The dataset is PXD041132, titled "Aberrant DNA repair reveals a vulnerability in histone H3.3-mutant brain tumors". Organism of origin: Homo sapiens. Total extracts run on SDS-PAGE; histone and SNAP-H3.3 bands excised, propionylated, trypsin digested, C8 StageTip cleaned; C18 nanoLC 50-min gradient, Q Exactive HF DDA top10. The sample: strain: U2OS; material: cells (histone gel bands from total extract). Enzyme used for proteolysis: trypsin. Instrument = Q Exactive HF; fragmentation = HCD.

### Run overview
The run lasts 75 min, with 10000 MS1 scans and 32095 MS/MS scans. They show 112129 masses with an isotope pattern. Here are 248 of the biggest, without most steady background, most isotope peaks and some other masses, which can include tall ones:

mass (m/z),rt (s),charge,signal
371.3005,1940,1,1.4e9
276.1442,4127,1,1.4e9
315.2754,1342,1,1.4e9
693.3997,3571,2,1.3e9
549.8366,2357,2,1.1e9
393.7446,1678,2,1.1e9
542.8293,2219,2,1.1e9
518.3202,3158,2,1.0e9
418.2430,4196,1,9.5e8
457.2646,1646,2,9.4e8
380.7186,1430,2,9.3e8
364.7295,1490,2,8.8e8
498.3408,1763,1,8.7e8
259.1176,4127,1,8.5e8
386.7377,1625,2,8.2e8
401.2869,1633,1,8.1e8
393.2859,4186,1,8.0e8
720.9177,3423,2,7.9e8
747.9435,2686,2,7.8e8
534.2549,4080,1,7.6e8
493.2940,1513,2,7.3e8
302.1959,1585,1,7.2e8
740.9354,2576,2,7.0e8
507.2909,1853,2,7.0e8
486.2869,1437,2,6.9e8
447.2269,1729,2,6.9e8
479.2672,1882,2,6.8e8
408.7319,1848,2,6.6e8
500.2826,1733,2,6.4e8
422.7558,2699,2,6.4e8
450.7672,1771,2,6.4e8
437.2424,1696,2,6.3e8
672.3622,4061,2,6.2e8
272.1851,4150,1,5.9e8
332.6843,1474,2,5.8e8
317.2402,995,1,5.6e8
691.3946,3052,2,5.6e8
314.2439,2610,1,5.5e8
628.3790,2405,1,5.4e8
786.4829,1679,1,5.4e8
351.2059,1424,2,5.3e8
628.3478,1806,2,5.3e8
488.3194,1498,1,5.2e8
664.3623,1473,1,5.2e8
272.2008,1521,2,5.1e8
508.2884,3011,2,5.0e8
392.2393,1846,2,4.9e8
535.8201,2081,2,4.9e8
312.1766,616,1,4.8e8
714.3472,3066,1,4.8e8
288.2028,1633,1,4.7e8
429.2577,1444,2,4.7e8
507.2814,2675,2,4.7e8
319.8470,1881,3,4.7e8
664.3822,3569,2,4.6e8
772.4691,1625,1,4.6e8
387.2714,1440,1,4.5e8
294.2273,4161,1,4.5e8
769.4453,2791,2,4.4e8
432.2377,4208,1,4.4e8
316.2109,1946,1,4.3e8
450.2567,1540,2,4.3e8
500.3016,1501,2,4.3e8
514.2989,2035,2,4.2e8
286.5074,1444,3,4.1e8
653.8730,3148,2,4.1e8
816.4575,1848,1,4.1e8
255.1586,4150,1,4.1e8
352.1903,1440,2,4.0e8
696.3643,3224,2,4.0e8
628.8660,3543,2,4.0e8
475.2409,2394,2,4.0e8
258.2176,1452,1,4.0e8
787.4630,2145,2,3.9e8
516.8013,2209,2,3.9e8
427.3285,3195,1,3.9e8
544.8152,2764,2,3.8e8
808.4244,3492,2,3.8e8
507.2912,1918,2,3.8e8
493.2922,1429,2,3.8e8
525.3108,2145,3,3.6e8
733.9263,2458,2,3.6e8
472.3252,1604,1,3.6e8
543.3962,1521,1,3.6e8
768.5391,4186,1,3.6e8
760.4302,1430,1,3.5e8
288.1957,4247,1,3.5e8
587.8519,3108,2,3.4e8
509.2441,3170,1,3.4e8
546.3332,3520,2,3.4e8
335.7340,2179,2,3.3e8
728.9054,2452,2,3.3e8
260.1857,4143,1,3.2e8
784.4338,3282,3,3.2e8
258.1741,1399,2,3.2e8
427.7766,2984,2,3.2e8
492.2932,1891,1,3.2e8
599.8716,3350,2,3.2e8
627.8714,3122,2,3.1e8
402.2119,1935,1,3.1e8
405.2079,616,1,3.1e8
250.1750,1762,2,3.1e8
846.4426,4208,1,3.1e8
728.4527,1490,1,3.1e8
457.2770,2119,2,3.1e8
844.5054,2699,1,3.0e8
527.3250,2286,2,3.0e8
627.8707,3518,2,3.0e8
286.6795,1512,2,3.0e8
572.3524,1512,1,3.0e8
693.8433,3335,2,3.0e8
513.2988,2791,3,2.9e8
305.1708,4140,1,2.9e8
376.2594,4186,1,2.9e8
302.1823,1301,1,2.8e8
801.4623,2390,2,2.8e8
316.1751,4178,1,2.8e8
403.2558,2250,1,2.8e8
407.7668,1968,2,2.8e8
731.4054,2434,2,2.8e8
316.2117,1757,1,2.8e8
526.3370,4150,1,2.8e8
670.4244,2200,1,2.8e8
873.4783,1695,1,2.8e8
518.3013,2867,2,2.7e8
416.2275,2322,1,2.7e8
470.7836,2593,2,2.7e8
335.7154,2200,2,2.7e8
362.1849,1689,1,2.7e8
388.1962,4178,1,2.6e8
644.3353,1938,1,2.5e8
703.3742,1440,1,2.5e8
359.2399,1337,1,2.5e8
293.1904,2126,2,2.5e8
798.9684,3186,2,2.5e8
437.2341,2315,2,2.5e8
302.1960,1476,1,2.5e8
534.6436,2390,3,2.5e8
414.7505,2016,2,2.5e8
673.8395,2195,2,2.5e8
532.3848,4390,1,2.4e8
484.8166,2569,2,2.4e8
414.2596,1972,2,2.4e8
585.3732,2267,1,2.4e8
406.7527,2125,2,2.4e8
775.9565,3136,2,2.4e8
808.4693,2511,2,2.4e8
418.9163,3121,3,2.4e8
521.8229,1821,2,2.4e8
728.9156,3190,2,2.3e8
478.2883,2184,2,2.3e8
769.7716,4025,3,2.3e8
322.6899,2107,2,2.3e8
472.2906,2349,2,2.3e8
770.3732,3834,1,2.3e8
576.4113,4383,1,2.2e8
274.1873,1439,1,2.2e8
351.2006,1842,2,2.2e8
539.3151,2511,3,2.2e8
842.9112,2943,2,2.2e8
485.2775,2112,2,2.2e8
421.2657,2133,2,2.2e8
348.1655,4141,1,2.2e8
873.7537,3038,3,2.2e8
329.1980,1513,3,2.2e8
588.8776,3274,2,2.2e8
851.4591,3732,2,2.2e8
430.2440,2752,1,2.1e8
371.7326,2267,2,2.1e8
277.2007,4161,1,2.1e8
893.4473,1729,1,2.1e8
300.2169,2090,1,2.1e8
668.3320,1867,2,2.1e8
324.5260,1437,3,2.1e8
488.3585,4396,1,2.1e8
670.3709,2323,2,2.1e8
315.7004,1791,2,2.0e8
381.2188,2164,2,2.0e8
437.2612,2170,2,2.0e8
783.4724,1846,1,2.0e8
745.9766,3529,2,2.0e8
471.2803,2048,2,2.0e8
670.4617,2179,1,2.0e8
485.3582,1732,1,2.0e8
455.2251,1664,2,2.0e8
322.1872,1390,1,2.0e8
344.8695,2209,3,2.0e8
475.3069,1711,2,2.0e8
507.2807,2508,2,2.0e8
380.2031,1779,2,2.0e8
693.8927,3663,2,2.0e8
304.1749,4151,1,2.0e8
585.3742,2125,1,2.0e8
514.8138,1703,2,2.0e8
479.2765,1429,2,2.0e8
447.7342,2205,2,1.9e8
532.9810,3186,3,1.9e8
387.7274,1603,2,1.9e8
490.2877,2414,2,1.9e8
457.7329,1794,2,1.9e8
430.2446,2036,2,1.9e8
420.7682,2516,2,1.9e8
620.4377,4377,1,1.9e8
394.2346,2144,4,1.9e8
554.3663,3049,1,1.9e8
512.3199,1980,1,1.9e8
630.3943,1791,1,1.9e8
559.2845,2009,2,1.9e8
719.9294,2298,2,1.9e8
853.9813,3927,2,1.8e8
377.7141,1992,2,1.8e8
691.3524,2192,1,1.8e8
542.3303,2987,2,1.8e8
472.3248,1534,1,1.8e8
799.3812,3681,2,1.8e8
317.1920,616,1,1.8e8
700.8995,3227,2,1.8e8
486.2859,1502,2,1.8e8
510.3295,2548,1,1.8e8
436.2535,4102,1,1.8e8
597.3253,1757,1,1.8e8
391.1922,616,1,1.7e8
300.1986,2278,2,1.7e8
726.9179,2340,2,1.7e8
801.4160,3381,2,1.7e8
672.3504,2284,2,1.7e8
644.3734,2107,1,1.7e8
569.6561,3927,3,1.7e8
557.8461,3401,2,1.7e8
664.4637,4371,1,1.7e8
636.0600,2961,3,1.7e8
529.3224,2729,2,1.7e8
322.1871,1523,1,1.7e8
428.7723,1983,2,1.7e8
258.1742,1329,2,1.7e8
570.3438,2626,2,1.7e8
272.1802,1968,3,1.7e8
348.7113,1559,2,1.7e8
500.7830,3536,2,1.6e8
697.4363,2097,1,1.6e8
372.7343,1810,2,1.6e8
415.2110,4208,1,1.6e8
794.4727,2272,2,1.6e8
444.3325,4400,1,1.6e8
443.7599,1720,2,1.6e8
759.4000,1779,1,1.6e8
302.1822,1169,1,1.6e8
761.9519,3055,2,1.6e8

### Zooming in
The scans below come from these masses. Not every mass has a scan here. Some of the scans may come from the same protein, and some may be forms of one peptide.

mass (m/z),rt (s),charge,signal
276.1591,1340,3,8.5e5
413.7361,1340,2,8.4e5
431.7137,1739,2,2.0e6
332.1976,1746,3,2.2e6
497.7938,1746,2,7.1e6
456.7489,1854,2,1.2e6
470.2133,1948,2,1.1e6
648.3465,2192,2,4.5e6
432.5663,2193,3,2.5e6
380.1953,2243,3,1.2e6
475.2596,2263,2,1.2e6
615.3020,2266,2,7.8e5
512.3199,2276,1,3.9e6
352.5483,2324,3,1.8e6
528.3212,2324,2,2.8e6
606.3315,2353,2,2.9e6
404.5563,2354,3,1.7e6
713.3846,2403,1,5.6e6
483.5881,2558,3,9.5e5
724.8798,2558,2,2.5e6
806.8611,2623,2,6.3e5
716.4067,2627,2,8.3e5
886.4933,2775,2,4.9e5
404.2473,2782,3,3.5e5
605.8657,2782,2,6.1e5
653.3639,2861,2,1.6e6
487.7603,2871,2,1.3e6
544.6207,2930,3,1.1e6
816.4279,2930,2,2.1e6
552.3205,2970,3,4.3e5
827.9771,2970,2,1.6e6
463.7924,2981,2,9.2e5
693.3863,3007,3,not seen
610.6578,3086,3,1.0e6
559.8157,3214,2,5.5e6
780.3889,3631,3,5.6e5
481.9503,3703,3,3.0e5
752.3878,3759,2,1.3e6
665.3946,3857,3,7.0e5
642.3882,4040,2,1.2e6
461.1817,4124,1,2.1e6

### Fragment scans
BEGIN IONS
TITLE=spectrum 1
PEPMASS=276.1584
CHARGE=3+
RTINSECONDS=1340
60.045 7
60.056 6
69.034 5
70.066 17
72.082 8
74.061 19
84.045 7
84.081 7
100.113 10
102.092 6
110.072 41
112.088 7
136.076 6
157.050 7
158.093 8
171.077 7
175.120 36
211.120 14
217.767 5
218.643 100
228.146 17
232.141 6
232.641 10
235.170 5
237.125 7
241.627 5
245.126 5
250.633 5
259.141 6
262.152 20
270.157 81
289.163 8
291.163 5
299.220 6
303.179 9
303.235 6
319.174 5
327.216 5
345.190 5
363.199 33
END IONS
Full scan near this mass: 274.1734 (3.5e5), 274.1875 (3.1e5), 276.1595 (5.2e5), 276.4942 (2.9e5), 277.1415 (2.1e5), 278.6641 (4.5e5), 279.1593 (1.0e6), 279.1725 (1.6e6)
Fragment matches:
- 175.12: y1
- 262.15: y2
- 363.20: y3
- 250.63: y4^2+
- 228.15: b2
- 327.22: b3
- 232.64: b4^2+
- 158.09: y1-NH3
- 245.13: y2-NH3
- 345.19: y3-H2O
- 241.63: y4-H2O^2+
- 291.16: y5-H2O^2+
- 211.12: b2-NH3
- 299.22: a3
- 270.16: precursor-H2O^3+
- 60.05: Imm-S
- 72.08: Imm-V
- 74.06: Imm-T
- 110.07: Imm-H
- 112.09: Imm-R-NH3
Peptide matches:
  ARVHTSR [99%]

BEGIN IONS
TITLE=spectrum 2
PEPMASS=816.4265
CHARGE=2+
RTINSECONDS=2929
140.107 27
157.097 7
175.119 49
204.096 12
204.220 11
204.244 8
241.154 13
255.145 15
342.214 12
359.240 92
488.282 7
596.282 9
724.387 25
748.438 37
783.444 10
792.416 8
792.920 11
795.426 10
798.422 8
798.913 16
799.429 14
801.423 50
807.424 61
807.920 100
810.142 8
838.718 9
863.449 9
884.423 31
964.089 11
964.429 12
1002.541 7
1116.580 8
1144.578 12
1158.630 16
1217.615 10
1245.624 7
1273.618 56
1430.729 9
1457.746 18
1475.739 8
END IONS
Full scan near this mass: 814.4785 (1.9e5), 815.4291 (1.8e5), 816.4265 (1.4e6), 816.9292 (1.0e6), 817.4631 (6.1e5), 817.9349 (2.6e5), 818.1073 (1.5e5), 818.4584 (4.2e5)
Fragment matches:
- 175.12: y1
- 359.24: y2
- 488.28: y3
- 748.44: y5
- 724.39: y12^2+
- 884.42: b9
- 1144.58: b11
- 1273.62: b12
- 1457.75: b13
- 342.21: y2-NH3
- 1002.54: y7-NH3
- 1158.63: y9-NH3
- 1430.73: y12-NH3
- 157.10: a2
- 1116.58: a11
- 1245.62: a12
- 807.42: precursor-H2O^2+
- 807.92: precursor-NH3^2+
Peptide matches:
  SPGSQGVRDFIEK[Propionyl]R [40%]
  other [60%]

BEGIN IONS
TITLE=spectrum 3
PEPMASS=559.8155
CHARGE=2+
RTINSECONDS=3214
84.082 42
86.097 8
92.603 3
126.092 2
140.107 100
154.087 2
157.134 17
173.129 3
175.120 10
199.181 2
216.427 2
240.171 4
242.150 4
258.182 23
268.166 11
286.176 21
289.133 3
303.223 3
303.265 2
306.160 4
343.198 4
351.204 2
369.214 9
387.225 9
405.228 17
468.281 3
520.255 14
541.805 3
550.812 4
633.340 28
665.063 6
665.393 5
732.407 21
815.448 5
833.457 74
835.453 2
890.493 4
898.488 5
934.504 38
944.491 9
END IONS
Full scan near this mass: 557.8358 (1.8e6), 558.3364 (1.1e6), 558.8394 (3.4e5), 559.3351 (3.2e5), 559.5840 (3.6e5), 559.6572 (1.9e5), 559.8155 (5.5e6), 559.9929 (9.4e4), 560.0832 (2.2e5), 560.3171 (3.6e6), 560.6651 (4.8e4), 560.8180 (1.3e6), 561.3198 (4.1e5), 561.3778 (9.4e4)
Fragment matches:
- 175.12: y1
- 306.16: y2
- 405.23: y3
- 520.26: y4
- 633.34: y5
- 732.41: y6
- 833.46: y7
- 934.50: y8
- 286.18: b2
- 387.23: b3
- 289.13: y2-NH3
- 815.45: y7-H2O
- 268.17: b2-H2O
- 369.21: b3-H2O
- 468.28: b4-H2O
- 157.13: a1
- 258.18: a2
- 550.81: precursor-H2O^2+
- 86.10: Imm-L/I
Peptide matches:
  K[Propionyl]TTVLDVMR [85%]
  other [15%]

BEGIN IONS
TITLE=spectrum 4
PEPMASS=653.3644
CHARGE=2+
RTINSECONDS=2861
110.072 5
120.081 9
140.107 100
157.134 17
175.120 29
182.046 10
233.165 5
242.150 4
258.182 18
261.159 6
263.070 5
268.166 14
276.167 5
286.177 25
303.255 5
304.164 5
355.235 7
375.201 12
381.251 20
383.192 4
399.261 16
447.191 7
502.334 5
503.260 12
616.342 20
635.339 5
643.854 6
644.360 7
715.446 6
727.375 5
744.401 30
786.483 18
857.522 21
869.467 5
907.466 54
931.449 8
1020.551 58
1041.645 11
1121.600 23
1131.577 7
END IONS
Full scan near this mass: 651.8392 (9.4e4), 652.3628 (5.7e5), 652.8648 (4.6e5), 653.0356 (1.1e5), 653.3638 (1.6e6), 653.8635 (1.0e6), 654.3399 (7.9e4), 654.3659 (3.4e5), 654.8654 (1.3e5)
Fragment matches:
- 175.12: y1
- 304.16: y2
- 375.20: y3
- 503.26: y4
- 616.34: y5
- 744.40: y6
- 907.47: y7
- 1020.55: y8
- 1121.60: y9
- 286.18: b2
- 399.26: b3
- 727.38: y6-NH3
- 268.17: b2-H2O
- 381.25: b3-H2O
- 157.13: a1
- 258.18: a2
- 644.36: precursor-H2O^2+
- 242.15: internal-QL
Peptide matches:
  K[Propionyl]TLYQLQAER [80%]
  [Propionyl]-KTLYQLQAER [10%]
The site of the modification is ambiguous.

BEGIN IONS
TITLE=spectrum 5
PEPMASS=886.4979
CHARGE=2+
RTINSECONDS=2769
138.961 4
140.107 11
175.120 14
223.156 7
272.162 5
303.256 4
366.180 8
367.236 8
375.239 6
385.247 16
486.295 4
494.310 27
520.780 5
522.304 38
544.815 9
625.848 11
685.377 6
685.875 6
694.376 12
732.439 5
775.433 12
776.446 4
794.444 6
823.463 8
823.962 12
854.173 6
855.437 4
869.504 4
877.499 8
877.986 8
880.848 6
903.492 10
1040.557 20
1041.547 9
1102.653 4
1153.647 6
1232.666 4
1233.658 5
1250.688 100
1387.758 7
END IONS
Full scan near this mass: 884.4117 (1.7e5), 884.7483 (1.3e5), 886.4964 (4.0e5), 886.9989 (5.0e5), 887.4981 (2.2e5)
Fragment matches:
- 175.12: y1
- 375.24: y3
- 775.43: y7
- 903.49: y8
- 1040.56: y9
- 520.78: y9^2+
- 1153.65: y10
- 1250.69: y11
- 625.85: y11^2+
- 1387.76: y12
- 694.38: y12^2+
- 794.44: y14^2+
- 272.16: b2
- 385.25: b3
- 522.30: b4
- 732.44: b6
- 869.50: b7
- 1232.67: y11-H2O
- 1233.66: y11-NH3
- 685.38: y12-H2O^2+
- 685.88: y12-NH3^2+
- 367.24: b3-H2O
- 494.31: a4
- 877.50: precursor-H2O^2+
- 877.99: precursor-NH3^2+
Peptide matches:
  K[Propionyl]SLHPIHQGITELSR [75%]
  [Propionyl]-KSLHPIHQGITELSR [15%]
The site of the modification is ambiguous.

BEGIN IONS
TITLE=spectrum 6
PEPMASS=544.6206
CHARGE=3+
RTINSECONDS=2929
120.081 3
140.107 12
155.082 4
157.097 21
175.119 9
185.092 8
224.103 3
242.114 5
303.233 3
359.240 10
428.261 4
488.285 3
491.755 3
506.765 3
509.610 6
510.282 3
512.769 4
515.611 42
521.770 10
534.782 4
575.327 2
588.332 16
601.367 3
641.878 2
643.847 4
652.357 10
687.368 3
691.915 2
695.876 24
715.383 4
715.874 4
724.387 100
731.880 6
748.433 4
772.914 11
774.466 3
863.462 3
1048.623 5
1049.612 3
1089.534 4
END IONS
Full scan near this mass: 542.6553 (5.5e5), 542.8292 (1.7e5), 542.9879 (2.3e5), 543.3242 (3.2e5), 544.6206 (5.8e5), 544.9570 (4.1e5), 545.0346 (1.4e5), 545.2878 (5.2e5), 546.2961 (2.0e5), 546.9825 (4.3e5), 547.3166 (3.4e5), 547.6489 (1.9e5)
Fragment matches:
- 175.12: y1
- 359.24: y2
- 488.29: y3
- 601.37: y4
- 748.43: y5
- 863.46: y6
- 510.28: y7^2+
- 588.33: y9^2+
- 652.36: y10^2+
- 695.88: y11^2+
- 724.39: y12^2+
- 772.91: y13^2+
- 515.61: y13^3+
- 185.09: b2
- 242.11: b3
- 643.85: y10-NH3^2+
- 687.37: y11-NH3^2+
- 715.38: y12-H2O^2+
- 715.87: y12-NH3^2+
- 224.10: b3-H2O
- 157.10: a2
- 155.08: internal-PG
- 120.08: Imm-F
Peptide matches:
  SPGSQGVRDFIEK[Propionyl]R [90%]

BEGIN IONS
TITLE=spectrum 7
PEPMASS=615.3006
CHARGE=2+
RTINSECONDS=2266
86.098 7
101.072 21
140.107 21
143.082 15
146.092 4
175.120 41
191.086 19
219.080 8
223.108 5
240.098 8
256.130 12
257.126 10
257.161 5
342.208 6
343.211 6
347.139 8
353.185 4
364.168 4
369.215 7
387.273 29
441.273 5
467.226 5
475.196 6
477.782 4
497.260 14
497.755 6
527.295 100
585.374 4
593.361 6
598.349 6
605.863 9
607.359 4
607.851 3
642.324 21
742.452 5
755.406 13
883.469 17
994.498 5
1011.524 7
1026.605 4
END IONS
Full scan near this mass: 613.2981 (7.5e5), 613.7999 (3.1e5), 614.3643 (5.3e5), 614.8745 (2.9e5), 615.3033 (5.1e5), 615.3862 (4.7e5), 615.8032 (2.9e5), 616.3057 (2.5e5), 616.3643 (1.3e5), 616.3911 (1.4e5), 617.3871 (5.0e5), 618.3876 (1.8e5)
Fragment matches:
- 175.12: y1
- 343.21: y3
- 527.30: y5
- 642.32: y6
- 755.41: y7
- 883.47: y8
- 1011.52: y9
- 219.08: b2
- 347.14: b3
- 475.20: b4
- 994.50: y9-NH3
- 497.26: y9-H2O^2+
- 497.76: y9-NH3^2+
- 191.09: a2
- 256.13: internal-SPA
- 257.13: internal-QQ
- 353.19: internal-PSPA
- 86.10: Imm-L/I
- 101.07: Imm-Q
Peptide matches:
  SMQQLDPSPAR [99%]

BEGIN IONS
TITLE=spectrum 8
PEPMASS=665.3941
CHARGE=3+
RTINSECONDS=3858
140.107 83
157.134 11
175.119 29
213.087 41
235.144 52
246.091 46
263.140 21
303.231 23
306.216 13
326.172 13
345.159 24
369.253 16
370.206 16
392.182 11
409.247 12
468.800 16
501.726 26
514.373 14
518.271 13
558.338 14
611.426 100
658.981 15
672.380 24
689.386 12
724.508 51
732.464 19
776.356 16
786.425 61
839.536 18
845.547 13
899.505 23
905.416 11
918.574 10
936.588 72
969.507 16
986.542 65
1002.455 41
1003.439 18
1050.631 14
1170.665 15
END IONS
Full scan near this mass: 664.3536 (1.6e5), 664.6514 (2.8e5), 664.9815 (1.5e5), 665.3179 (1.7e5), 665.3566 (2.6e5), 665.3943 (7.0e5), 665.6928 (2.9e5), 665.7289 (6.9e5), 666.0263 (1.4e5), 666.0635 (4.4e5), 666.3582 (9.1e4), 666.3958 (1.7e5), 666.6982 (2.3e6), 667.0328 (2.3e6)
Fragment matches:
- 175.12: y1
- 514.37: y4
- 611.43: y5
- 306.22: y5^2+
- 724.51: y6
- 839.54: y7
- 936.59: y8
- 468.80: y8^2+
- 1050.63: y9
- 263.14: b2
- 392.18: b3
- 689.39: b5
- 918.57: y8-H2O
- 235.14: a2
- 326.17: internal-PDL
- 370.21: internal-K[Propionyl]AN
Peptide matches:
  YVELK[Propionyl]K[Propionyl]ANPDLPILIR [90%]

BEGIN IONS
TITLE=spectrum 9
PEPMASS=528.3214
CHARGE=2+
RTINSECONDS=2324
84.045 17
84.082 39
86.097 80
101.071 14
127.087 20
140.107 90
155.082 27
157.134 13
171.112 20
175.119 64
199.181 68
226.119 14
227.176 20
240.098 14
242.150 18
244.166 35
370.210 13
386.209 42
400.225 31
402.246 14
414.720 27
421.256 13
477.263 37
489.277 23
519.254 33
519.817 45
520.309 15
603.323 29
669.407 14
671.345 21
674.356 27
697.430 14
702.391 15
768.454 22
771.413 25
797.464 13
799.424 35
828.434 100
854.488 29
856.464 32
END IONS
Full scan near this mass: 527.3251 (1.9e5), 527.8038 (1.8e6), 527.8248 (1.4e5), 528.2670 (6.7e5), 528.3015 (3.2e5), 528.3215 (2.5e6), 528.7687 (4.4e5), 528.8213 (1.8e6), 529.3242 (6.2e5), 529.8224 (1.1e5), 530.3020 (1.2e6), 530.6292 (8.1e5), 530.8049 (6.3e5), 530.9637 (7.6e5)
Fragment matches:
- 175.12: y1
- 242.15: b2
- 370.21: b3
- 669.41: y5-NH3
- 797.46: y6-NH3
- 854.49: y7-NH3
- 157.13: a1
- 519.82: precursor-NH3^2+
- 84.05: Imm-E-H2O
- 86.10: Imm-L/I
- 101.07: Imm-Q
Peptide matches:
  K[Propionyl]GQELRLR [35%]
  LQQLRELR [5%]
  other [60%]
Different peptides fit this precursor.

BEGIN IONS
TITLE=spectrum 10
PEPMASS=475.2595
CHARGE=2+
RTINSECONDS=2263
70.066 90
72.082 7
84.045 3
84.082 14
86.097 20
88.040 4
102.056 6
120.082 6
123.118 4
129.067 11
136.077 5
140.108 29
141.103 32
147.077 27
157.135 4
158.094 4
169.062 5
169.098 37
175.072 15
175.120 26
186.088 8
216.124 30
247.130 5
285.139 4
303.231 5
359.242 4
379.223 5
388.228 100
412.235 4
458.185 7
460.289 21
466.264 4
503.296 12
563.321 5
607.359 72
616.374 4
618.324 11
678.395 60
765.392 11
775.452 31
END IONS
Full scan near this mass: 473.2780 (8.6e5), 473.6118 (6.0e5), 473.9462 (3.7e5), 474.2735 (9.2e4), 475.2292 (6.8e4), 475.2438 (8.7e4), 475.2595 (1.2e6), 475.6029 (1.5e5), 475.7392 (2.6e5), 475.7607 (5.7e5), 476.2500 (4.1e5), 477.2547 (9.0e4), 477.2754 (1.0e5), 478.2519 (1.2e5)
Fragment matches:
- 175.12: y1
- 359.24: y2
- 460.29: y3
- 607.36: y4
- 678.40: y5
- 775.45: y6
- 388.23: y6^2+
- 175.07: b2
- 158.09: y1-NH3
- 379.22: y6-H2O^2+
- 147.08: a2
- 141.10: internal-PA-CO
- 169.10: internal-PA
- 70.07: Imm-P
- 120.08: Imm-F
Peptide matches:
  SSPAFTK[Propionyl]R [90%]

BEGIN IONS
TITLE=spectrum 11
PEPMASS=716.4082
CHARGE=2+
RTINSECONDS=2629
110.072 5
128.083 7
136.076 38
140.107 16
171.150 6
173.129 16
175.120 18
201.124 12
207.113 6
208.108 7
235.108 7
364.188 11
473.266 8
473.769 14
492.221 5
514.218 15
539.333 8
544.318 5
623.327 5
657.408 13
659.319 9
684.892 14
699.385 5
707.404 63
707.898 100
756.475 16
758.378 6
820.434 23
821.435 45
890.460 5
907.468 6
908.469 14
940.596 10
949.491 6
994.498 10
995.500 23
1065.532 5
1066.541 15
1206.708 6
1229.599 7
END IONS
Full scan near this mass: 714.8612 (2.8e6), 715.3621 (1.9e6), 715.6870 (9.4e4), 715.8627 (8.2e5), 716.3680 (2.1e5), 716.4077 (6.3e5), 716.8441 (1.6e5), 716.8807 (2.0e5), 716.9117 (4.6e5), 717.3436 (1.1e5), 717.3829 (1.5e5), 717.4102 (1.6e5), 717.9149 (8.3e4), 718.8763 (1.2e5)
Fragment matches:
- 175.12: y1
- 544.32: y4
- 657.41: y5
- 756.48: y6
- 940.60: y7
- 539.33: y8^2+
- 1206.71: y9
- 492.22: b4
- 208.11: b2-H2O
- 659.32: b5-NH3
- 707.40: precursor-H2O^2+
- 707.90: precursor-NH3^2+
- 110.07: Imm-H
Peptide matches:
  QPEHK[Propionyl]VLQQLR [90%]

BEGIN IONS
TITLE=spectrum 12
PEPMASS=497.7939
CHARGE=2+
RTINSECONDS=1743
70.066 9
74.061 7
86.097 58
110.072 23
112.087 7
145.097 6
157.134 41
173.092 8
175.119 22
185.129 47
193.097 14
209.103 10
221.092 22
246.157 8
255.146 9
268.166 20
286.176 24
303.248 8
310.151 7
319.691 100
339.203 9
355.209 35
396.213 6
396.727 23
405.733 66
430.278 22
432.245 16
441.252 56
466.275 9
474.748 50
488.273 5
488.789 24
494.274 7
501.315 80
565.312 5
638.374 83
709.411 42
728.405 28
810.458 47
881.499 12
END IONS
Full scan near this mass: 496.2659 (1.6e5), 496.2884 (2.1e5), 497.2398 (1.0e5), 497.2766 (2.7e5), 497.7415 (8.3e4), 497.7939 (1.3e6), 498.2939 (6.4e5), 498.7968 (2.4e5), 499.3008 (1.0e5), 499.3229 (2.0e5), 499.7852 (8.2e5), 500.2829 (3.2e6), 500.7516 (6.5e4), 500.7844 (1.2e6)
Fragment matches:
- 175.12: y1
- 246.16: y2
- 430.28: y3
- 501.32: y4
- 638.37: y5
- 319.69: y5^2+
- 709.41: y6
- 355.21: y6^2+
- 810.46: y7
- 405.73: y7^2+
- 881.50: y8
- 441.25: y8^2+
- 185.13: b2
- 286.18: b3
- 494.27: b5
- 565.31: b6
- 396.73: y7-H2O^2+
- 432.25: y8-H2O^2+
- 268.17: b3-H2O
- 339.20: b4-H2O
- 157.13: a2
- 466.28: a5
- 488.79: precursor-H2O^2+
- 145.10: internal-AT-CO
- 173.09: internal-AT
- 209.10: internal-AH
- 310.15: internal-TAH
- 74.06: Imm-T
- 86.10: Imm-L/I
- 110.07: Imm-H
- 112.09: Imm-R-NH3
Peptide matches:
  LATAHAK[Propionyl]AR [90%]

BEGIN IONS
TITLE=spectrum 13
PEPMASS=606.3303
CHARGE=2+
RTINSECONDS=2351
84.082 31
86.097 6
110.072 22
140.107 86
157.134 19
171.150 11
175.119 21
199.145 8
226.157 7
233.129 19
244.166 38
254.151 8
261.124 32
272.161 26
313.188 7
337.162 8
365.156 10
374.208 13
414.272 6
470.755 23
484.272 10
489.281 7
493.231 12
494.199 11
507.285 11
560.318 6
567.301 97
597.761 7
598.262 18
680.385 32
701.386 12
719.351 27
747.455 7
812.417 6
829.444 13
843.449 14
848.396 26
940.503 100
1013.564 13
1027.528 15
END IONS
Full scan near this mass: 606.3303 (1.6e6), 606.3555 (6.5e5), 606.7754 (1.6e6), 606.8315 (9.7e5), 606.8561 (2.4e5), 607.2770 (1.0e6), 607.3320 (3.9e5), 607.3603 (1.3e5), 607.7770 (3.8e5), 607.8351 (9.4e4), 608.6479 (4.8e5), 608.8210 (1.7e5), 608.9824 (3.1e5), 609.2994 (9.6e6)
Fragment matches:
- 175.12: y1
- 567.30: y5
- 680.39: y6
- 843.45: y7
- 940.50: y8
- 470.76: y8^2+
- 1027.53: y9
- 272.16: b2
- 829.44: b7
- 254.15: b2-H2O
- 812.42: b7-NH3
- 157.13: a1
- 244.17: a2
- 233.13: internal-PY-CO
- 261.12: internal-PY
- 374.21: internal-PYL
- 86.10: Imm-L/I
- 110.07: Imm-H
Peptide matches:
  K[Propionyl]SPYLPSAHR [85%]
  [Propionyl]-KSPYLPSAHR [5%]
The site of the modification is ambiguous.

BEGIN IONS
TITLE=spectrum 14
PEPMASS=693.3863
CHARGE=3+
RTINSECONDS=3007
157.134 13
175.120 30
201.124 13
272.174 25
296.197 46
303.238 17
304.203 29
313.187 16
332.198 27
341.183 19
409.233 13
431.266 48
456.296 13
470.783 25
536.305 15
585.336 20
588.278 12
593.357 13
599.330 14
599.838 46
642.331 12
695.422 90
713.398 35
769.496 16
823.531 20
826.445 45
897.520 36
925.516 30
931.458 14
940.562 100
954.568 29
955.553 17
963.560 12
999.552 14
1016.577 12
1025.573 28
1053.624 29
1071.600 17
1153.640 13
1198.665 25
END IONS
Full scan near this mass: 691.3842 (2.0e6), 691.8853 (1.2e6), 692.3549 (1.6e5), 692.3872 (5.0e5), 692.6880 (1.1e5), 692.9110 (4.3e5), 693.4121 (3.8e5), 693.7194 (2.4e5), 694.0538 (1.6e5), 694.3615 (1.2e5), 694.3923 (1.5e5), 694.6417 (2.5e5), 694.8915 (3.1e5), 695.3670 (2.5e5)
Fragment matches:
- 175.12: y1
- 272.17: y2
- 456.30: y3
- 585.34: y4
- 713.40: y5
- 897.52: y6
- 1025.57: y7
- 1153.64: y8
- 826.45: b7
- 925.52: b8
- 201.12: a2
Peptide matches:
  DLRQELAVQQK[Propionyl]QEK[Propionyl]PR [90%]

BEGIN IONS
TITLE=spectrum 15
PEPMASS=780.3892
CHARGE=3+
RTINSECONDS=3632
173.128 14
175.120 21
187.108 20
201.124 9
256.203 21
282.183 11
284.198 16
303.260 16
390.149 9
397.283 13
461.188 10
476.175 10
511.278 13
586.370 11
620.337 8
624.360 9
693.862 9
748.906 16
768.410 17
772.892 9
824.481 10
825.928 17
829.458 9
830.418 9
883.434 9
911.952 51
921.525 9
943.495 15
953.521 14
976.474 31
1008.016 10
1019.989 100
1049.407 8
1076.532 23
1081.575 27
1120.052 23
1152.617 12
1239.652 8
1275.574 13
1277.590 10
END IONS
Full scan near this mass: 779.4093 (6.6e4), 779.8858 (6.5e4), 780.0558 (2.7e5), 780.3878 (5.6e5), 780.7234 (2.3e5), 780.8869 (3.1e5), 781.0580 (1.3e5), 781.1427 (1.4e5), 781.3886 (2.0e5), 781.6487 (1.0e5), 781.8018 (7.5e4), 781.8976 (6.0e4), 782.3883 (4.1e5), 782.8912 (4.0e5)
Fragment matches:
- 175.12: y1
- 768.41: y11^2+
- 825.93: y12^2+
- 883.43: y13^2+
- 911.95: y14^2+
- 976.47: y15^2+
- 1019.99: y16^2+
- 1076.53: y17^2+
- 1120.05: y18^2+
- 187.11: b2
- 282.18: b3-H2O
- 173.13: internal-SI-CO
- 201.12: internal-SI
Peptide matches:
  VSISEGDDK[Propionyl]IEYRAWNPFR selected as M+1 [90%]

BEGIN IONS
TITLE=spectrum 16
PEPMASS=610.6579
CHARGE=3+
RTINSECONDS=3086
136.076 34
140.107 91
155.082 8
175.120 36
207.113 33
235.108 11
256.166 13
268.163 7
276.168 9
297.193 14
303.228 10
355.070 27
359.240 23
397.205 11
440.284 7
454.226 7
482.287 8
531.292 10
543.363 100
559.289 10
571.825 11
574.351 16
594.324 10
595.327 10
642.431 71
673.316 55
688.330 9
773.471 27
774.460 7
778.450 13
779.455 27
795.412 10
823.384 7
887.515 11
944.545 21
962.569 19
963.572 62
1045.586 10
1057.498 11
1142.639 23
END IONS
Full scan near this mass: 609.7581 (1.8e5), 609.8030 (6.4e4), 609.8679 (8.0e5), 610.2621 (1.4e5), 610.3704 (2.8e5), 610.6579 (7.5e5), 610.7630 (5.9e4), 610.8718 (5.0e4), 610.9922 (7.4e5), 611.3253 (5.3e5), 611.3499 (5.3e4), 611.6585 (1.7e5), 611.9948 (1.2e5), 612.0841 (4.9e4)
Fragment matches:
- 175.12: y1
- 359.24: y2
- 543.36: y3
- 642.43: y4
- 773.47: y5
- 887.52: y6
- 944.55: y7
- 1045.59: y8
- 1142.64: y9
- 571.83: y9^2+
- 235.11: b2
- 559.29: b6
- 688.33: b7
- 1057.50: b11
- 207.11: a2
- 531.29: a6
- 155.08: internal-GP
- 136.08: Imm-Y
Peptide matches:
  AYGPGIEPTGNMVK[Propionyl]K[Propionyl]R [90%]

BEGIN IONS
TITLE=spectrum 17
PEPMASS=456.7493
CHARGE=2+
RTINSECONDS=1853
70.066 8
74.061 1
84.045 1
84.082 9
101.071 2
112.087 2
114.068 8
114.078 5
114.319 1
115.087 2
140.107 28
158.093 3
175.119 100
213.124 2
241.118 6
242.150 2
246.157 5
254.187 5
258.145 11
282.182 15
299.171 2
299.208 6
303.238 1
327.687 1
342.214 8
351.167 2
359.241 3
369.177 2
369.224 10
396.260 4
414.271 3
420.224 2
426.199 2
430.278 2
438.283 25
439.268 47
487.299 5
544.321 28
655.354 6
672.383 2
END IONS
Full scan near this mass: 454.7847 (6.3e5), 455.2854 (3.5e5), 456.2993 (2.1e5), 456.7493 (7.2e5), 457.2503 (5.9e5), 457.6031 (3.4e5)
Fragment matches:
- 175.12: y1
- 246.16: y2
- 430.28: y3
- 487.30: y4
- 544.32: y5
- 369.18: b4
- 426.20: b5
- 158.09: y1-NH3
- 351.17: b4-H2O
- 242.15: internal-GK[Propionyl]
- 299.17: internal-GGK[Propionyl]
- 70.07: Imm-P
- 112.09: Imm-R-NH3
Peptide matches:
  DPGVGGK[Propionyl]AR [90%]

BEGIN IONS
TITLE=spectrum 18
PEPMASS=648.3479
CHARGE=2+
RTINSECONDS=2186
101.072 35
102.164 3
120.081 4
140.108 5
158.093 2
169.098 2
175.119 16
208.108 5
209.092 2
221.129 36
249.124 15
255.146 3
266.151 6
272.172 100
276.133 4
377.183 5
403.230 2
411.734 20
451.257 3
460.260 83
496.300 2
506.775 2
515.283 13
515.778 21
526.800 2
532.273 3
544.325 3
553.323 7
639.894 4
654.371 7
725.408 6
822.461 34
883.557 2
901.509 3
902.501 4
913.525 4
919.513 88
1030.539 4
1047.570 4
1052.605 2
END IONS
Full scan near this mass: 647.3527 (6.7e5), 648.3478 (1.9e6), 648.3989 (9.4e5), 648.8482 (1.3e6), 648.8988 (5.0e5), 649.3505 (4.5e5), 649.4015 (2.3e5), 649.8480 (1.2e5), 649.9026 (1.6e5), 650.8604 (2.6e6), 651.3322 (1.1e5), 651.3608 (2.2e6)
Fragment matches:
- 175.12: y1
- 496.30: y3
- 553.32: y4
- 654.37: y5
- 725.41: y6
- 822.46: y7
- 411.73: y7^2+
- 919.51: y8
- 460.26: y8^2+
- 1047.57: y9
- 249.12: b2
- 377.18: b3
- 158.09: y1-NH3
- 901.51: y8-H2O
- 451.26: y8-H2O^2+
- 1030.54: y9-NH3
- 515.28: y9-H2O^2+
- 515.78: y9-NH3^2+
- 221.13: a2
- 169.10: internal-PA
- 266.15: internal-PPA
- 276.13: internal-FQ
- 101.07: Imm-Q
- 120.08: Imm-F
Peptide matches:
  TFQPPATGHK[Propionyl]R [90%]

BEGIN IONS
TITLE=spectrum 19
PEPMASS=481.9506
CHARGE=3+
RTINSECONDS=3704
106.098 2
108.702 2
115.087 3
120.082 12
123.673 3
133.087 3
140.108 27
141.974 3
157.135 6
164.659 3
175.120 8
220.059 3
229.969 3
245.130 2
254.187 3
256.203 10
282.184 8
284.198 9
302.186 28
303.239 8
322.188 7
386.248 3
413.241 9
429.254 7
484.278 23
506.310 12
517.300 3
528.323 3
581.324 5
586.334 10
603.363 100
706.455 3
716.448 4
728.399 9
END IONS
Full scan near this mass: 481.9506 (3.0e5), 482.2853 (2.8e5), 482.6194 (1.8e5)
Fragment matches:
- 175.12: y1
- 322.19: y2
- 506.31: y3
- 603.36: y4
- 302.19: y4^2+
- 716.45: y5
- 284.20: b2
- 413.24: b3
- 484.28: b4
- 728.40: b6
- 586.33: y4-NH3
- 157.14: a1
- 256.20: a2
- 245.13: internal-PF
- 254.19: internal-PK[Propionyl]-CO
- 282.18: internal-PK[Propionyl]
- 429.25: internal-PK[Propionyl]F
- 120.08: Imm-F
Peptide matches:
  K[Propionyl]VEAPFIPK[Propionyl]FR [65%]
  [Propionyl]-KVEAPFIPK[Propionyl]FR [20%]
The site of the modification is ambiguous.

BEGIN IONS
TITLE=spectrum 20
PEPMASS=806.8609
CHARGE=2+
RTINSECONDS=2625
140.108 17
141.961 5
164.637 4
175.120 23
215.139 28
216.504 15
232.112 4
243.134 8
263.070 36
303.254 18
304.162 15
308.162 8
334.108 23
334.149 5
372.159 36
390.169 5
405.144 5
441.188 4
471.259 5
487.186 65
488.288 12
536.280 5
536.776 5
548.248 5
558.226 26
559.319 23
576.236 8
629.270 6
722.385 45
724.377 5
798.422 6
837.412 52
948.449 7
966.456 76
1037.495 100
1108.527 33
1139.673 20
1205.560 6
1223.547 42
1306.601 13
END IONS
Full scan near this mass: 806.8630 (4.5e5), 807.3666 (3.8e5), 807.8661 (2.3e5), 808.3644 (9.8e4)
Fragment matches:
- 175.12: y1
- 304.16: y2
- 488.29: y3
- 559.32: y4
- 722.39: y5
- 837.41: y6
- 966.46: y7
- 1037.50: y8
- 1108.53: y9
- 1223.55: y10
- 243.13: b2
- 390.17: b3
- 576.24: b5
- 471.26: y3-NH3
- 948.45: y7-H2O
- 1306.60: y11-CH4SO
- 372.16: b3-H2O
- 487.19: b4-H2O
- 558.23: b5-H2O
- 215.14: a2
- 263.07: internal-M[Oxidation]D
- 334.11: internal-M[Oxidation]DA
- 405.14: internal-M[Oxidation]DAA
Peptide matches:
  EIM[Oxidation]DAAEDYAK[Propionyl]ER [90%]

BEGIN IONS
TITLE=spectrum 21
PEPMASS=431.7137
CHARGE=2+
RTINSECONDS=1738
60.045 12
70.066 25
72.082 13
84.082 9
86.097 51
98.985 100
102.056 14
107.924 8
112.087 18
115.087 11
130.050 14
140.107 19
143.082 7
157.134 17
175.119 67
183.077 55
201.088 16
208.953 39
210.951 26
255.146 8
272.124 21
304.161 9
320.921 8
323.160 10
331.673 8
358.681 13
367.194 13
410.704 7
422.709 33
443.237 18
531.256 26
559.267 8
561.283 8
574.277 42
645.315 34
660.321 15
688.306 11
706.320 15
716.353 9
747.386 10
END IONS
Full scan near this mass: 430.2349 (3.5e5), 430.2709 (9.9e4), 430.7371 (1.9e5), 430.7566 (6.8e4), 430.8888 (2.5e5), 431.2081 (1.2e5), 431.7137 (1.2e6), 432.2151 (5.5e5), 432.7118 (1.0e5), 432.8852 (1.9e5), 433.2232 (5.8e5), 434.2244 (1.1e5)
Fragment matches:
- 175.12: y1
- 304.16: y2
- 331.67: y5^2+
- 367.19: y6^2+
- 130.05: b1
- 201.09: b2
- 272.12: b3
- 559.27: b5
- 688.31: b6
- 443.24: y3-NH3
- 574.28: y4-NH3
- 645.32: y5-NH3
- 323.16: y5-NH3^2+
- 716.35: y6-NH3
- 358.68: y6-NH3^2+
- 183.08: b2-H2O
- 102.06: a1
- 422.71: precursor-H2O^2+
- 115.09: internal-AA-CO
- 143.08: internal-AA
- 60.05: Imm-S
- 112.09: Imm-R-NH3
Peptide matches:
  [Acetyl]-SAAMRER [99%]

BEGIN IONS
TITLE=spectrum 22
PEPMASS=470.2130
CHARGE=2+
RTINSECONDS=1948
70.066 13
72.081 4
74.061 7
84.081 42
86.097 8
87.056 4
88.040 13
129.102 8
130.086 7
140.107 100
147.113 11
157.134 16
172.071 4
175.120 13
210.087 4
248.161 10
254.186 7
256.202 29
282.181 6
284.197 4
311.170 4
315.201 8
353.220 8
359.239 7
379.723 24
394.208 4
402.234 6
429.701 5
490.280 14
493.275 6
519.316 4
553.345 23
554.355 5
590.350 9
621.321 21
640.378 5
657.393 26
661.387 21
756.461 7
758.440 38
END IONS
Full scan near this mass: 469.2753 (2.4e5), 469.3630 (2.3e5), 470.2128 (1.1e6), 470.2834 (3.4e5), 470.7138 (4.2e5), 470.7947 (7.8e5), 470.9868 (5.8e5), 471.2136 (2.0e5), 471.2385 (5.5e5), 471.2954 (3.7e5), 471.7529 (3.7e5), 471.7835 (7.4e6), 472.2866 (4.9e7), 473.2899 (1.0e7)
Fragment matches:
- 175.12: y1
- 359.24: y2
- 490.28: y3
- 621.32: y4
- 172.07: b2
- 87.06: a1
Peptide matches:
  NGM[Oxidation]MMK[Propionyl]R [40%]
  other [60%]

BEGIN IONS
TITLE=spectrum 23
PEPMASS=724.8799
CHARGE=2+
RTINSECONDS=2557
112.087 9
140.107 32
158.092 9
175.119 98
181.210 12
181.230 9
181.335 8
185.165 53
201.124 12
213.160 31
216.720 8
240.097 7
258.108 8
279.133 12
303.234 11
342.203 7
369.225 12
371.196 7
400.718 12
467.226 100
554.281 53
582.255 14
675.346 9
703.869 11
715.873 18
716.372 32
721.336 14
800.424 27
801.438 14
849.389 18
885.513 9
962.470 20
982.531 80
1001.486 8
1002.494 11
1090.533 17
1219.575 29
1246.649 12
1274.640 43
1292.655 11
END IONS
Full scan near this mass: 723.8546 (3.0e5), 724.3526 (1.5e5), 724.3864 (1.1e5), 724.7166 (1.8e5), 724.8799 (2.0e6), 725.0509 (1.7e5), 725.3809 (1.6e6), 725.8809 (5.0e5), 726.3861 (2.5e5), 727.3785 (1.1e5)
Fragment matches:
- 175.12: y1
- 467.23: y3
- 582.26: y4
- 554.28: y8^2+
- 675.35: y10^2+
- 213.16: b2
- 342.20: b3
- 982.53: b8
- 1274.64: b10
- 158.09: y1-NH3
- 849.39: y6-NH3
- 962.47: y7-NH3
- 1090.53: y8-NH3
- 1219.58: y9-NH3
- 185.17: a2
- 1246.65: a10
- 715.87: precursor-H2O^2+
- 716.37: precursor-NH3^2+
- 240.10: internal-EQ-H2O
- 258.11: internal-EQ
- 371.20: internal-LEQ
- 112.09: Imm-R-NH3
Peptide matches:
  VLEQLQRDYER [99%]

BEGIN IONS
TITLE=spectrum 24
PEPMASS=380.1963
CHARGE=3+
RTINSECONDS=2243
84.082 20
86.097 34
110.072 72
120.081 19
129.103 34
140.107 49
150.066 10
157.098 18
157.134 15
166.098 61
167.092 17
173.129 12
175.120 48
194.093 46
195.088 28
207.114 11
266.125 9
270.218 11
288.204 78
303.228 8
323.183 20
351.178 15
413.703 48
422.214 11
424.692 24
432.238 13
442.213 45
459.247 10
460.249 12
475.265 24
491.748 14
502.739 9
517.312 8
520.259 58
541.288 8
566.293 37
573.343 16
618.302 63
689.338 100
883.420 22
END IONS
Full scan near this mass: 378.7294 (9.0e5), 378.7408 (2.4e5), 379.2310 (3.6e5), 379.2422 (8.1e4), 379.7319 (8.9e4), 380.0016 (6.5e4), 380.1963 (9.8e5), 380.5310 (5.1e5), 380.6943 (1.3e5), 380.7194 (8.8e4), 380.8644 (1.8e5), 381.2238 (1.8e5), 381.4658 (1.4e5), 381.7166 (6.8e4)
Fragment matches:
- 175.12: y1
- 432.24: y3
- 618.30: y5
- 689.34: y6
- 413.70: y7^2+
- 883.42: y8
- 442.21: y8^2+
- 491.75: y9^2+
- 520.26: y10^2+
- 157.10: b2
- 129.10: a2
- 167.09: internal-GH-CO
- 195.09: internal-GH
- 266.13: internal-GHA
- 351.18: internal-GVGH
- 110.07: Imm-H
Peptide matches:
  VGVGHAGEWAR [99%]

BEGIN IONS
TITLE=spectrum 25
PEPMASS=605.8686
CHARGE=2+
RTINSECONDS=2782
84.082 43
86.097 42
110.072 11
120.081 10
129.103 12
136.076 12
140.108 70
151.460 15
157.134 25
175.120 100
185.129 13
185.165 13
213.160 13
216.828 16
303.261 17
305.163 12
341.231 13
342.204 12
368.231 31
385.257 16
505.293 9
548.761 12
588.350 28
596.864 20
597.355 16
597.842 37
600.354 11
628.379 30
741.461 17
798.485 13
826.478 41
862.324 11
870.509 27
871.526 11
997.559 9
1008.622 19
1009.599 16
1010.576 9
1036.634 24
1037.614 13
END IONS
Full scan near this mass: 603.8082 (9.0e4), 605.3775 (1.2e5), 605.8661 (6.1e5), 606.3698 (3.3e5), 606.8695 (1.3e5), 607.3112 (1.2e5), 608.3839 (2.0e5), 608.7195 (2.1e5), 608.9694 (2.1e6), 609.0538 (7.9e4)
Fragment matches:
- 175.12: y1
- 385.26: y3
- 628.38: y6
- 741.46: y7
- 870.51: y8
- 185.13: b2
- 341.23: b3
- 826.48: b8
- 368.23: y3-NH3
- 505.29: y9-NH3^2+
- 157.13: a2
- 798.49: a8
- 596.86: precursor-H2O^2+
- 597.36: precursor-NH3^2+
- 86.10: Imm-L/I
Peptide matches:
  ALRELGSVPLR [99%]

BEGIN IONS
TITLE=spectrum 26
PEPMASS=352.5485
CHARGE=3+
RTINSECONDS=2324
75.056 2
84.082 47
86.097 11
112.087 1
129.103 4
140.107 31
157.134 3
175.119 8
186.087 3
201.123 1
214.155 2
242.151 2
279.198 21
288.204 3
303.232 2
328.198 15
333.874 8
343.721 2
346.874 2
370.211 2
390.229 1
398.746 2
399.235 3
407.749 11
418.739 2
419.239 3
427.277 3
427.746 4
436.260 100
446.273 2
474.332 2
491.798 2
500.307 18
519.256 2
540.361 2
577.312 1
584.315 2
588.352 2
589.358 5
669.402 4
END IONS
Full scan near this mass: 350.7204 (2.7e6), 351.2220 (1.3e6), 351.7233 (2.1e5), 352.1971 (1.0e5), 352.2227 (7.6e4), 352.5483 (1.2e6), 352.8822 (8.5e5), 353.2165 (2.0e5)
Fragment matches:
- 175.12: y1
- 288.20: y2
- 279.20: y4^2+
- 343.72: y5^2+
- 407.75: y6^2+
- 436.26: y7^2+
- 242.15: b2
- 370.21: b3
- 427.28: y3-NH3
- 540.36: y4-NH3
- 669.40: y5-NH3
- 398.75: y6-H2O^2+
- 399.24: y6-NH3^2+
- 427.75: y7-NH3^2+
- 157.13: a1
- 214.16: a2
- 346.87: precursor-NH3^3+
- 186.09: internal-GQ
- 86.10: Imm-L/I
- 112.09: Imm-R-NH3
Peptide matches:
  K[Propionyl]GQELRLR [85%]
  other [15%]

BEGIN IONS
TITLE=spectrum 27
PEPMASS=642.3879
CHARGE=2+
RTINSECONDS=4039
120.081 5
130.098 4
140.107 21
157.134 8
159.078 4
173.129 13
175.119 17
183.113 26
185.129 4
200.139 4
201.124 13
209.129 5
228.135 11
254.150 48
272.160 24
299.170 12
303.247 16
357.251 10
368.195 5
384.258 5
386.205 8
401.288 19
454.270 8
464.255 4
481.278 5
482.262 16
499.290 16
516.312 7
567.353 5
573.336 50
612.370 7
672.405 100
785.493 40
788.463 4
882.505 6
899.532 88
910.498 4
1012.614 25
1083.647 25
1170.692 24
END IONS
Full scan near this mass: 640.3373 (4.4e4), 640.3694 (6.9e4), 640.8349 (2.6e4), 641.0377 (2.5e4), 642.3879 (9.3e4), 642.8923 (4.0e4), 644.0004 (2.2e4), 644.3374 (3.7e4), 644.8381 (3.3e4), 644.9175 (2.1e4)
Fragment matches:
- 175.12: y1
- 401.29: y3
- 516.31: y4
- 573.34: y5
- 672.41: y6
- 785.49: y7
- 899.53: y8
- 1012.61: y9
- 1083.65: y10
- 1170.69: y11
- 201.12: b2
- 272.16: b3
- 499.29: b5
- 612.37: b6
- 384.26: y3-NH3
- 882.51: y8-NH3
- 183.11: b2-H2O
- 254.15: b3-H2O
- 481.28: b5-H2O
- 482.26: b5-NH3
- 173.13: a2
- 157.13: internal-AL-CO
- 159.08: internal-SA
- 185.13: internal-AL
- 200.14: internal-LN-CO
- 228.14: internal-LN
- 299.17: internal-ALN
- 386.21: internal-SALN
Peptide matches:
  ISALNIVGDLLR [99%]

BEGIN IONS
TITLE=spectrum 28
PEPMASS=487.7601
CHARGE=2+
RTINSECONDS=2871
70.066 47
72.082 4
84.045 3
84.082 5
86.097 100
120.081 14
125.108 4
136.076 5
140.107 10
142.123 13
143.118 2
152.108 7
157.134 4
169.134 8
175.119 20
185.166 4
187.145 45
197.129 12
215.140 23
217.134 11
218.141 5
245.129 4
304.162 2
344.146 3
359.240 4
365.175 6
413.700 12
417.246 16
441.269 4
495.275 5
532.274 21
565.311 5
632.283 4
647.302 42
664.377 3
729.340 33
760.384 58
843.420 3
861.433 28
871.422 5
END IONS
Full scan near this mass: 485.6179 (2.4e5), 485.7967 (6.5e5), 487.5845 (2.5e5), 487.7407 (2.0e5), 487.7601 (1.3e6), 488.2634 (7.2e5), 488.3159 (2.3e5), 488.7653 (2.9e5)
Fragment matches:
- 175.12: y1
- 304.16: y2
- 417.25: y3
- 532.27: y4
- 647.30: y5
- 760.38: y6
- 861.43: y7
- 215.14: b2
- 843.42: y7-H2O
- 197.13: b2-H2O
- 187.15: a2
- 344.15: internal-LDD
- 84.05: Imm-E-H2O
- 86.10: Imm-L/I
Peptide matches:
  LTLDDIER [99%]

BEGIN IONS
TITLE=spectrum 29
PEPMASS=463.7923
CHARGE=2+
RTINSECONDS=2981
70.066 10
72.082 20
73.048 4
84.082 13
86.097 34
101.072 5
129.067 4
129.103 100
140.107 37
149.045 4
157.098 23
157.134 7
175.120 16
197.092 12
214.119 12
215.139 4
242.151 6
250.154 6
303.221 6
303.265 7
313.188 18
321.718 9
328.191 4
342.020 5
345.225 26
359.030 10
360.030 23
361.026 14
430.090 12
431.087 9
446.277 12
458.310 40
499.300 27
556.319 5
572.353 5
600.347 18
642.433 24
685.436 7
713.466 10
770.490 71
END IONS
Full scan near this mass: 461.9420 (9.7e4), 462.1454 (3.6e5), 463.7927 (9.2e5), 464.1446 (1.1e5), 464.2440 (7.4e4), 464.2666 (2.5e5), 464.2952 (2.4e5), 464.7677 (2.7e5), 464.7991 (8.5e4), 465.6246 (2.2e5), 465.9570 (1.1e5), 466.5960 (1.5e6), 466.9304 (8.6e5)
Fragment matches:
- 175.12: y1
- 345.23: y3
- 458.31: y4
- 642.43: y5
- 321.72: y5^2+
- 713.47: y6
- 770.49: y7
- 157.10: b2
- 214.12: b3
- 129.10: a2
- 101.07: internal-GA-CO
- 129.07: internal-GA
- 313.19: internal-GAK[Propionyl]
- 72.08: Imm-V
- 86.10: Imm-L/I
Peptide matches:
  GVGAK[Propionyl]LGLR [90%]

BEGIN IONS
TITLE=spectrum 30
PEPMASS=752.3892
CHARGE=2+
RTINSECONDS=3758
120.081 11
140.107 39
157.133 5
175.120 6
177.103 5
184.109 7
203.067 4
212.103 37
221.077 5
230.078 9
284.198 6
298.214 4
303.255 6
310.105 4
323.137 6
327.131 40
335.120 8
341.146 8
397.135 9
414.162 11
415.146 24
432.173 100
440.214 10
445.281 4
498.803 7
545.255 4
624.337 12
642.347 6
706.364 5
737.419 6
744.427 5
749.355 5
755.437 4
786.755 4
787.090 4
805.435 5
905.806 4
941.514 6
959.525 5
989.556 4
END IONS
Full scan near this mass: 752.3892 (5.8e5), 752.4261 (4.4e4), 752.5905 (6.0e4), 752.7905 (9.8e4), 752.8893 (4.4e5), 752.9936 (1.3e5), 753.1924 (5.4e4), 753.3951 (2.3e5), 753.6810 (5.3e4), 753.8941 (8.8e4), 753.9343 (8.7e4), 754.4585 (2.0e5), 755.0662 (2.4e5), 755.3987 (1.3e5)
Fragment matches:
- 221.08: y2
- 335.12: y3
- 432.17: y4
- 545.26: y5
- 749.36: y7
- 642.35: b6
- 755.44: b7
- 959.53: b9
- 203.07: y2-H2O
- 414.16: y4-H2O
- 415.15: y4-NH3
- 341.15: b4-H2O
- 440.21: b5-H2O
- 624.34: b6-H2O
- 737.42: b7-H2O
- 941.51: b9-H2O
- 184.11: internal-PN-CO
- 212.10: internal-PN
- 230.08: internal-ND
- 284.20: internal-VK[Propionyl]
- 298.21: internal-K[Propionyl]L
- 327.13: internal-PND
- 445.28: internal-K[Propionyl]LF
- 120.08: Imm-F
Peptide matches:
  EAGTVK[Propionyl]LFGLPNDS [40%]
  other [60%]

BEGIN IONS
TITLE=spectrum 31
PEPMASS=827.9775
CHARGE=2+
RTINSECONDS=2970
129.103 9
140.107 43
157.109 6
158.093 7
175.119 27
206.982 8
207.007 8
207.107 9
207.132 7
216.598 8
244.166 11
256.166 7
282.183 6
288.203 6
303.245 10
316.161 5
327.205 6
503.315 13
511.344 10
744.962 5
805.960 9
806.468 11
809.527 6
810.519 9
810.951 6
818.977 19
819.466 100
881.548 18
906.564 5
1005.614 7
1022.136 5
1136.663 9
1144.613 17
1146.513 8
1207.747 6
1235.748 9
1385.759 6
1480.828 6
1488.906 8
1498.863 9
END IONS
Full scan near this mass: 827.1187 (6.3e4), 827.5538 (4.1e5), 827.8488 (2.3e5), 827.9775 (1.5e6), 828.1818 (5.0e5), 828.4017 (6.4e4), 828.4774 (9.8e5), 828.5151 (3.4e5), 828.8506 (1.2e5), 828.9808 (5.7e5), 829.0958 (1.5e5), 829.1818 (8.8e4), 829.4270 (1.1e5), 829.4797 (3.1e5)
Fragment matches:
- 175.12: y1
- 1144.61: y10
- 1385.76: y12
- 1498.86: y13
- 511.34: b4
- 906.56: b7
- 1005.61: b8
- 503.32: b8^2+
- 1136.66: b9
- 1235.75: b10
- 1480.83: b13
- 157.11: y1-H2O
- 158.09: y1-NH3
- 316.16: y3-NH3
- 818.98: precursor-H2O^2+
- 819.47: precursor-NH3^2+
- 282.18: internal-PK[Propionyl]
Peptide matches:
  RLLQPK[Propionyl]NVMVSTGR [90%]

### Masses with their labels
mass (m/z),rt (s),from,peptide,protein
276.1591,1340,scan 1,ARVHTSR,DARS1
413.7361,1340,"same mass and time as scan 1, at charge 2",ARVHTSR,DARS1
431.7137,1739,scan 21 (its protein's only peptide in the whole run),[Acetyl]-SAAMRER,REEP5 (rests on one peptide)
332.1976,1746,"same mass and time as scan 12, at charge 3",LATAHAK[Propionyl]AR,MCM3
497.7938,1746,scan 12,LATAHAK[Propionyl]AR,MCM3
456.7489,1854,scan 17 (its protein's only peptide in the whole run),DPGVGGK[Propionyl]AR,WDR6 (rests on one peptide)
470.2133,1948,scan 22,NGM[Oxidation]MMK[Propionyl]R (only a guess),"ERP44, if the peptide is right"
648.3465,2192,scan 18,TFQPPATGHK[Propionyl]R,GSDMD
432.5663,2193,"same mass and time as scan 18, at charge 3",TFQPPATGHK[Propionyl]R,GSDMD
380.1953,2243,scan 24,VGVGHAGEWAR,MPG
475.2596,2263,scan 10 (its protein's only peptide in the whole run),SSPAFTK[Propionyl]R,YOD1 (rests on one peptide)
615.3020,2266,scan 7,SMQQLDPSPAR,DSN1
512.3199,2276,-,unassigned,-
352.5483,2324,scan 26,K[Propionyl]GQELRLR,POLR2C
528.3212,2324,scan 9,K[Propionyl]GQELRLR (only a guess),"POLR2C, if the peptide is right"
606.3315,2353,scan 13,K[Propionyl]SPYLPSAHR (site uncertain),TUBG2 (or a close relative)
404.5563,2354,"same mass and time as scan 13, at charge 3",K[Propionyl]SPYLPSAHR (site uncertain),TUBG2 (or a close relative)
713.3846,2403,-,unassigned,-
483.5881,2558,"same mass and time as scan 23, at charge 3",VLEQLQRDYER,UBL4A
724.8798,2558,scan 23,VLEQLQRDYER,UBL4A
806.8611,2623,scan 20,EIM[Oxidation]DAAEDYAK[Propionyl]ER,DARS1
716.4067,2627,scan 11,QPEHK[Propionyl]VLQQLR,GSDMD
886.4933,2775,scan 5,K[Propionyl]SLHPIHQGITELSR (site uncertain),DSN1
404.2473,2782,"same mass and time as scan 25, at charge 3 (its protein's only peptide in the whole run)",ALRELGSVPLR,MTHFSD (or a close relative) (rests on one peptide)
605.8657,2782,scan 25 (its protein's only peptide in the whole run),ALRELGSVPLR,MTHFSD (or a close relative) (rests on one peptide)
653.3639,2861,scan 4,K[Propionyl]TLYQLQAER (site uncertain),UAP1L1
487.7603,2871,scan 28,LTLDDIER,UBL4A
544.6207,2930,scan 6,SPGSQGVRDFIEK[Propionyl]R,NDUFA2
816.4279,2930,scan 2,SPGSQGVRDFIEK[Propionyl]R (only a guess),"NDUFA2, if the peptide is right"
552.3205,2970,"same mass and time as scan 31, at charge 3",RLLQPK[Propionyl]NVMVSTGR,TUBG2 (or a close relative)
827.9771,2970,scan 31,RLLQPK[Propionyl]NVMVSTGR,TUBG2 (or a close relative)
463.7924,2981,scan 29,GVGAK[Propionyl]LGLR,NDUFA2
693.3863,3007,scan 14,DLRQELAVQQK[Propionyl]QEK[Propionyl]PR,NDE1
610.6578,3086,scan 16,AYGPGIEPTGNMVK[Propionyl]K[Propionyl]R,FLNA
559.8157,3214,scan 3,K[Propionyl]TTVLDVMR,TUBG2 (or a close relative)
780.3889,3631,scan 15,VSISEGDDK[Propionyl]IEYRAWNPFR selected as M+1,FBL
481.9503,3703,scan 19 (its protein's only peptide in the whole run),K[Propionyl]VEAPFIPK[Propionyl]FR (site uncertain),PRKACB (rests on one peptide)
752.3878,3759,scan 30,EAGTVK[Propionyl]LFGLPNDS (only a guess),"THOC3, if the peptide is right"
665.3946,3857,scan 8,YVELK[Propionyl]K[Propionyl]ANPDLPILIR,NDUFA2
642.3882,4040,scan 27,ISALNIVGDLLR,NDE1 (or a close relative)
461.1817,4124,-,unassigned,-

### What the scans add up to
- Scans 1 and 20: 2 peptides of Aspartate--tRNA ligase, cytoplasmic (DARS1, P14868). These scans cover residues 16-28 and 64-70 of its 501 residues.
- Scans 3, 13 and 31: 3 peptides of Tubulin gamma-2 chain (TUBG2, Q9NRH3). These scans cover residues 287-309 and 363-372 of its 451 residues. Each could also come from a close relative.
- Scans 5 and 7: 2 peptides of Kinetochore-associated protein DSN1 homolog (DSN1, Q9H410). These scans cover residues 108-122 and 324-334 of its 356 residues.
- Scans 6, 8 and 29: 3 peptides of NADH dehydrogenase [ubiquinone] 1 alpha subcomplex subunit 2 (NDUFA2, O43678). These scans cover residues 9-17 and 27-56 of its 99 residues. Scan 2 may belong here too.
- Scans 11 and 18: 2 peptides of Gasdermin-D (GSDMD, P57764). These scans cover residues 141-151 and 239-249 of its 484 residues.
- Scans 14 and 27: 2 peptides of Nuclear distribution protein nudE homolog 1 (NDE1, Q9NXR1). These scans cover residues 175-190 and 251-262 of its 335 residues. 1 of the peptides could also come from a close relative.
- Scans 23 and 28: 2 peptides of Ubiquitin-like protein 4A (UBL4A, P11441). These scans cover residues 115-125 and 130-137 of its 157 residues.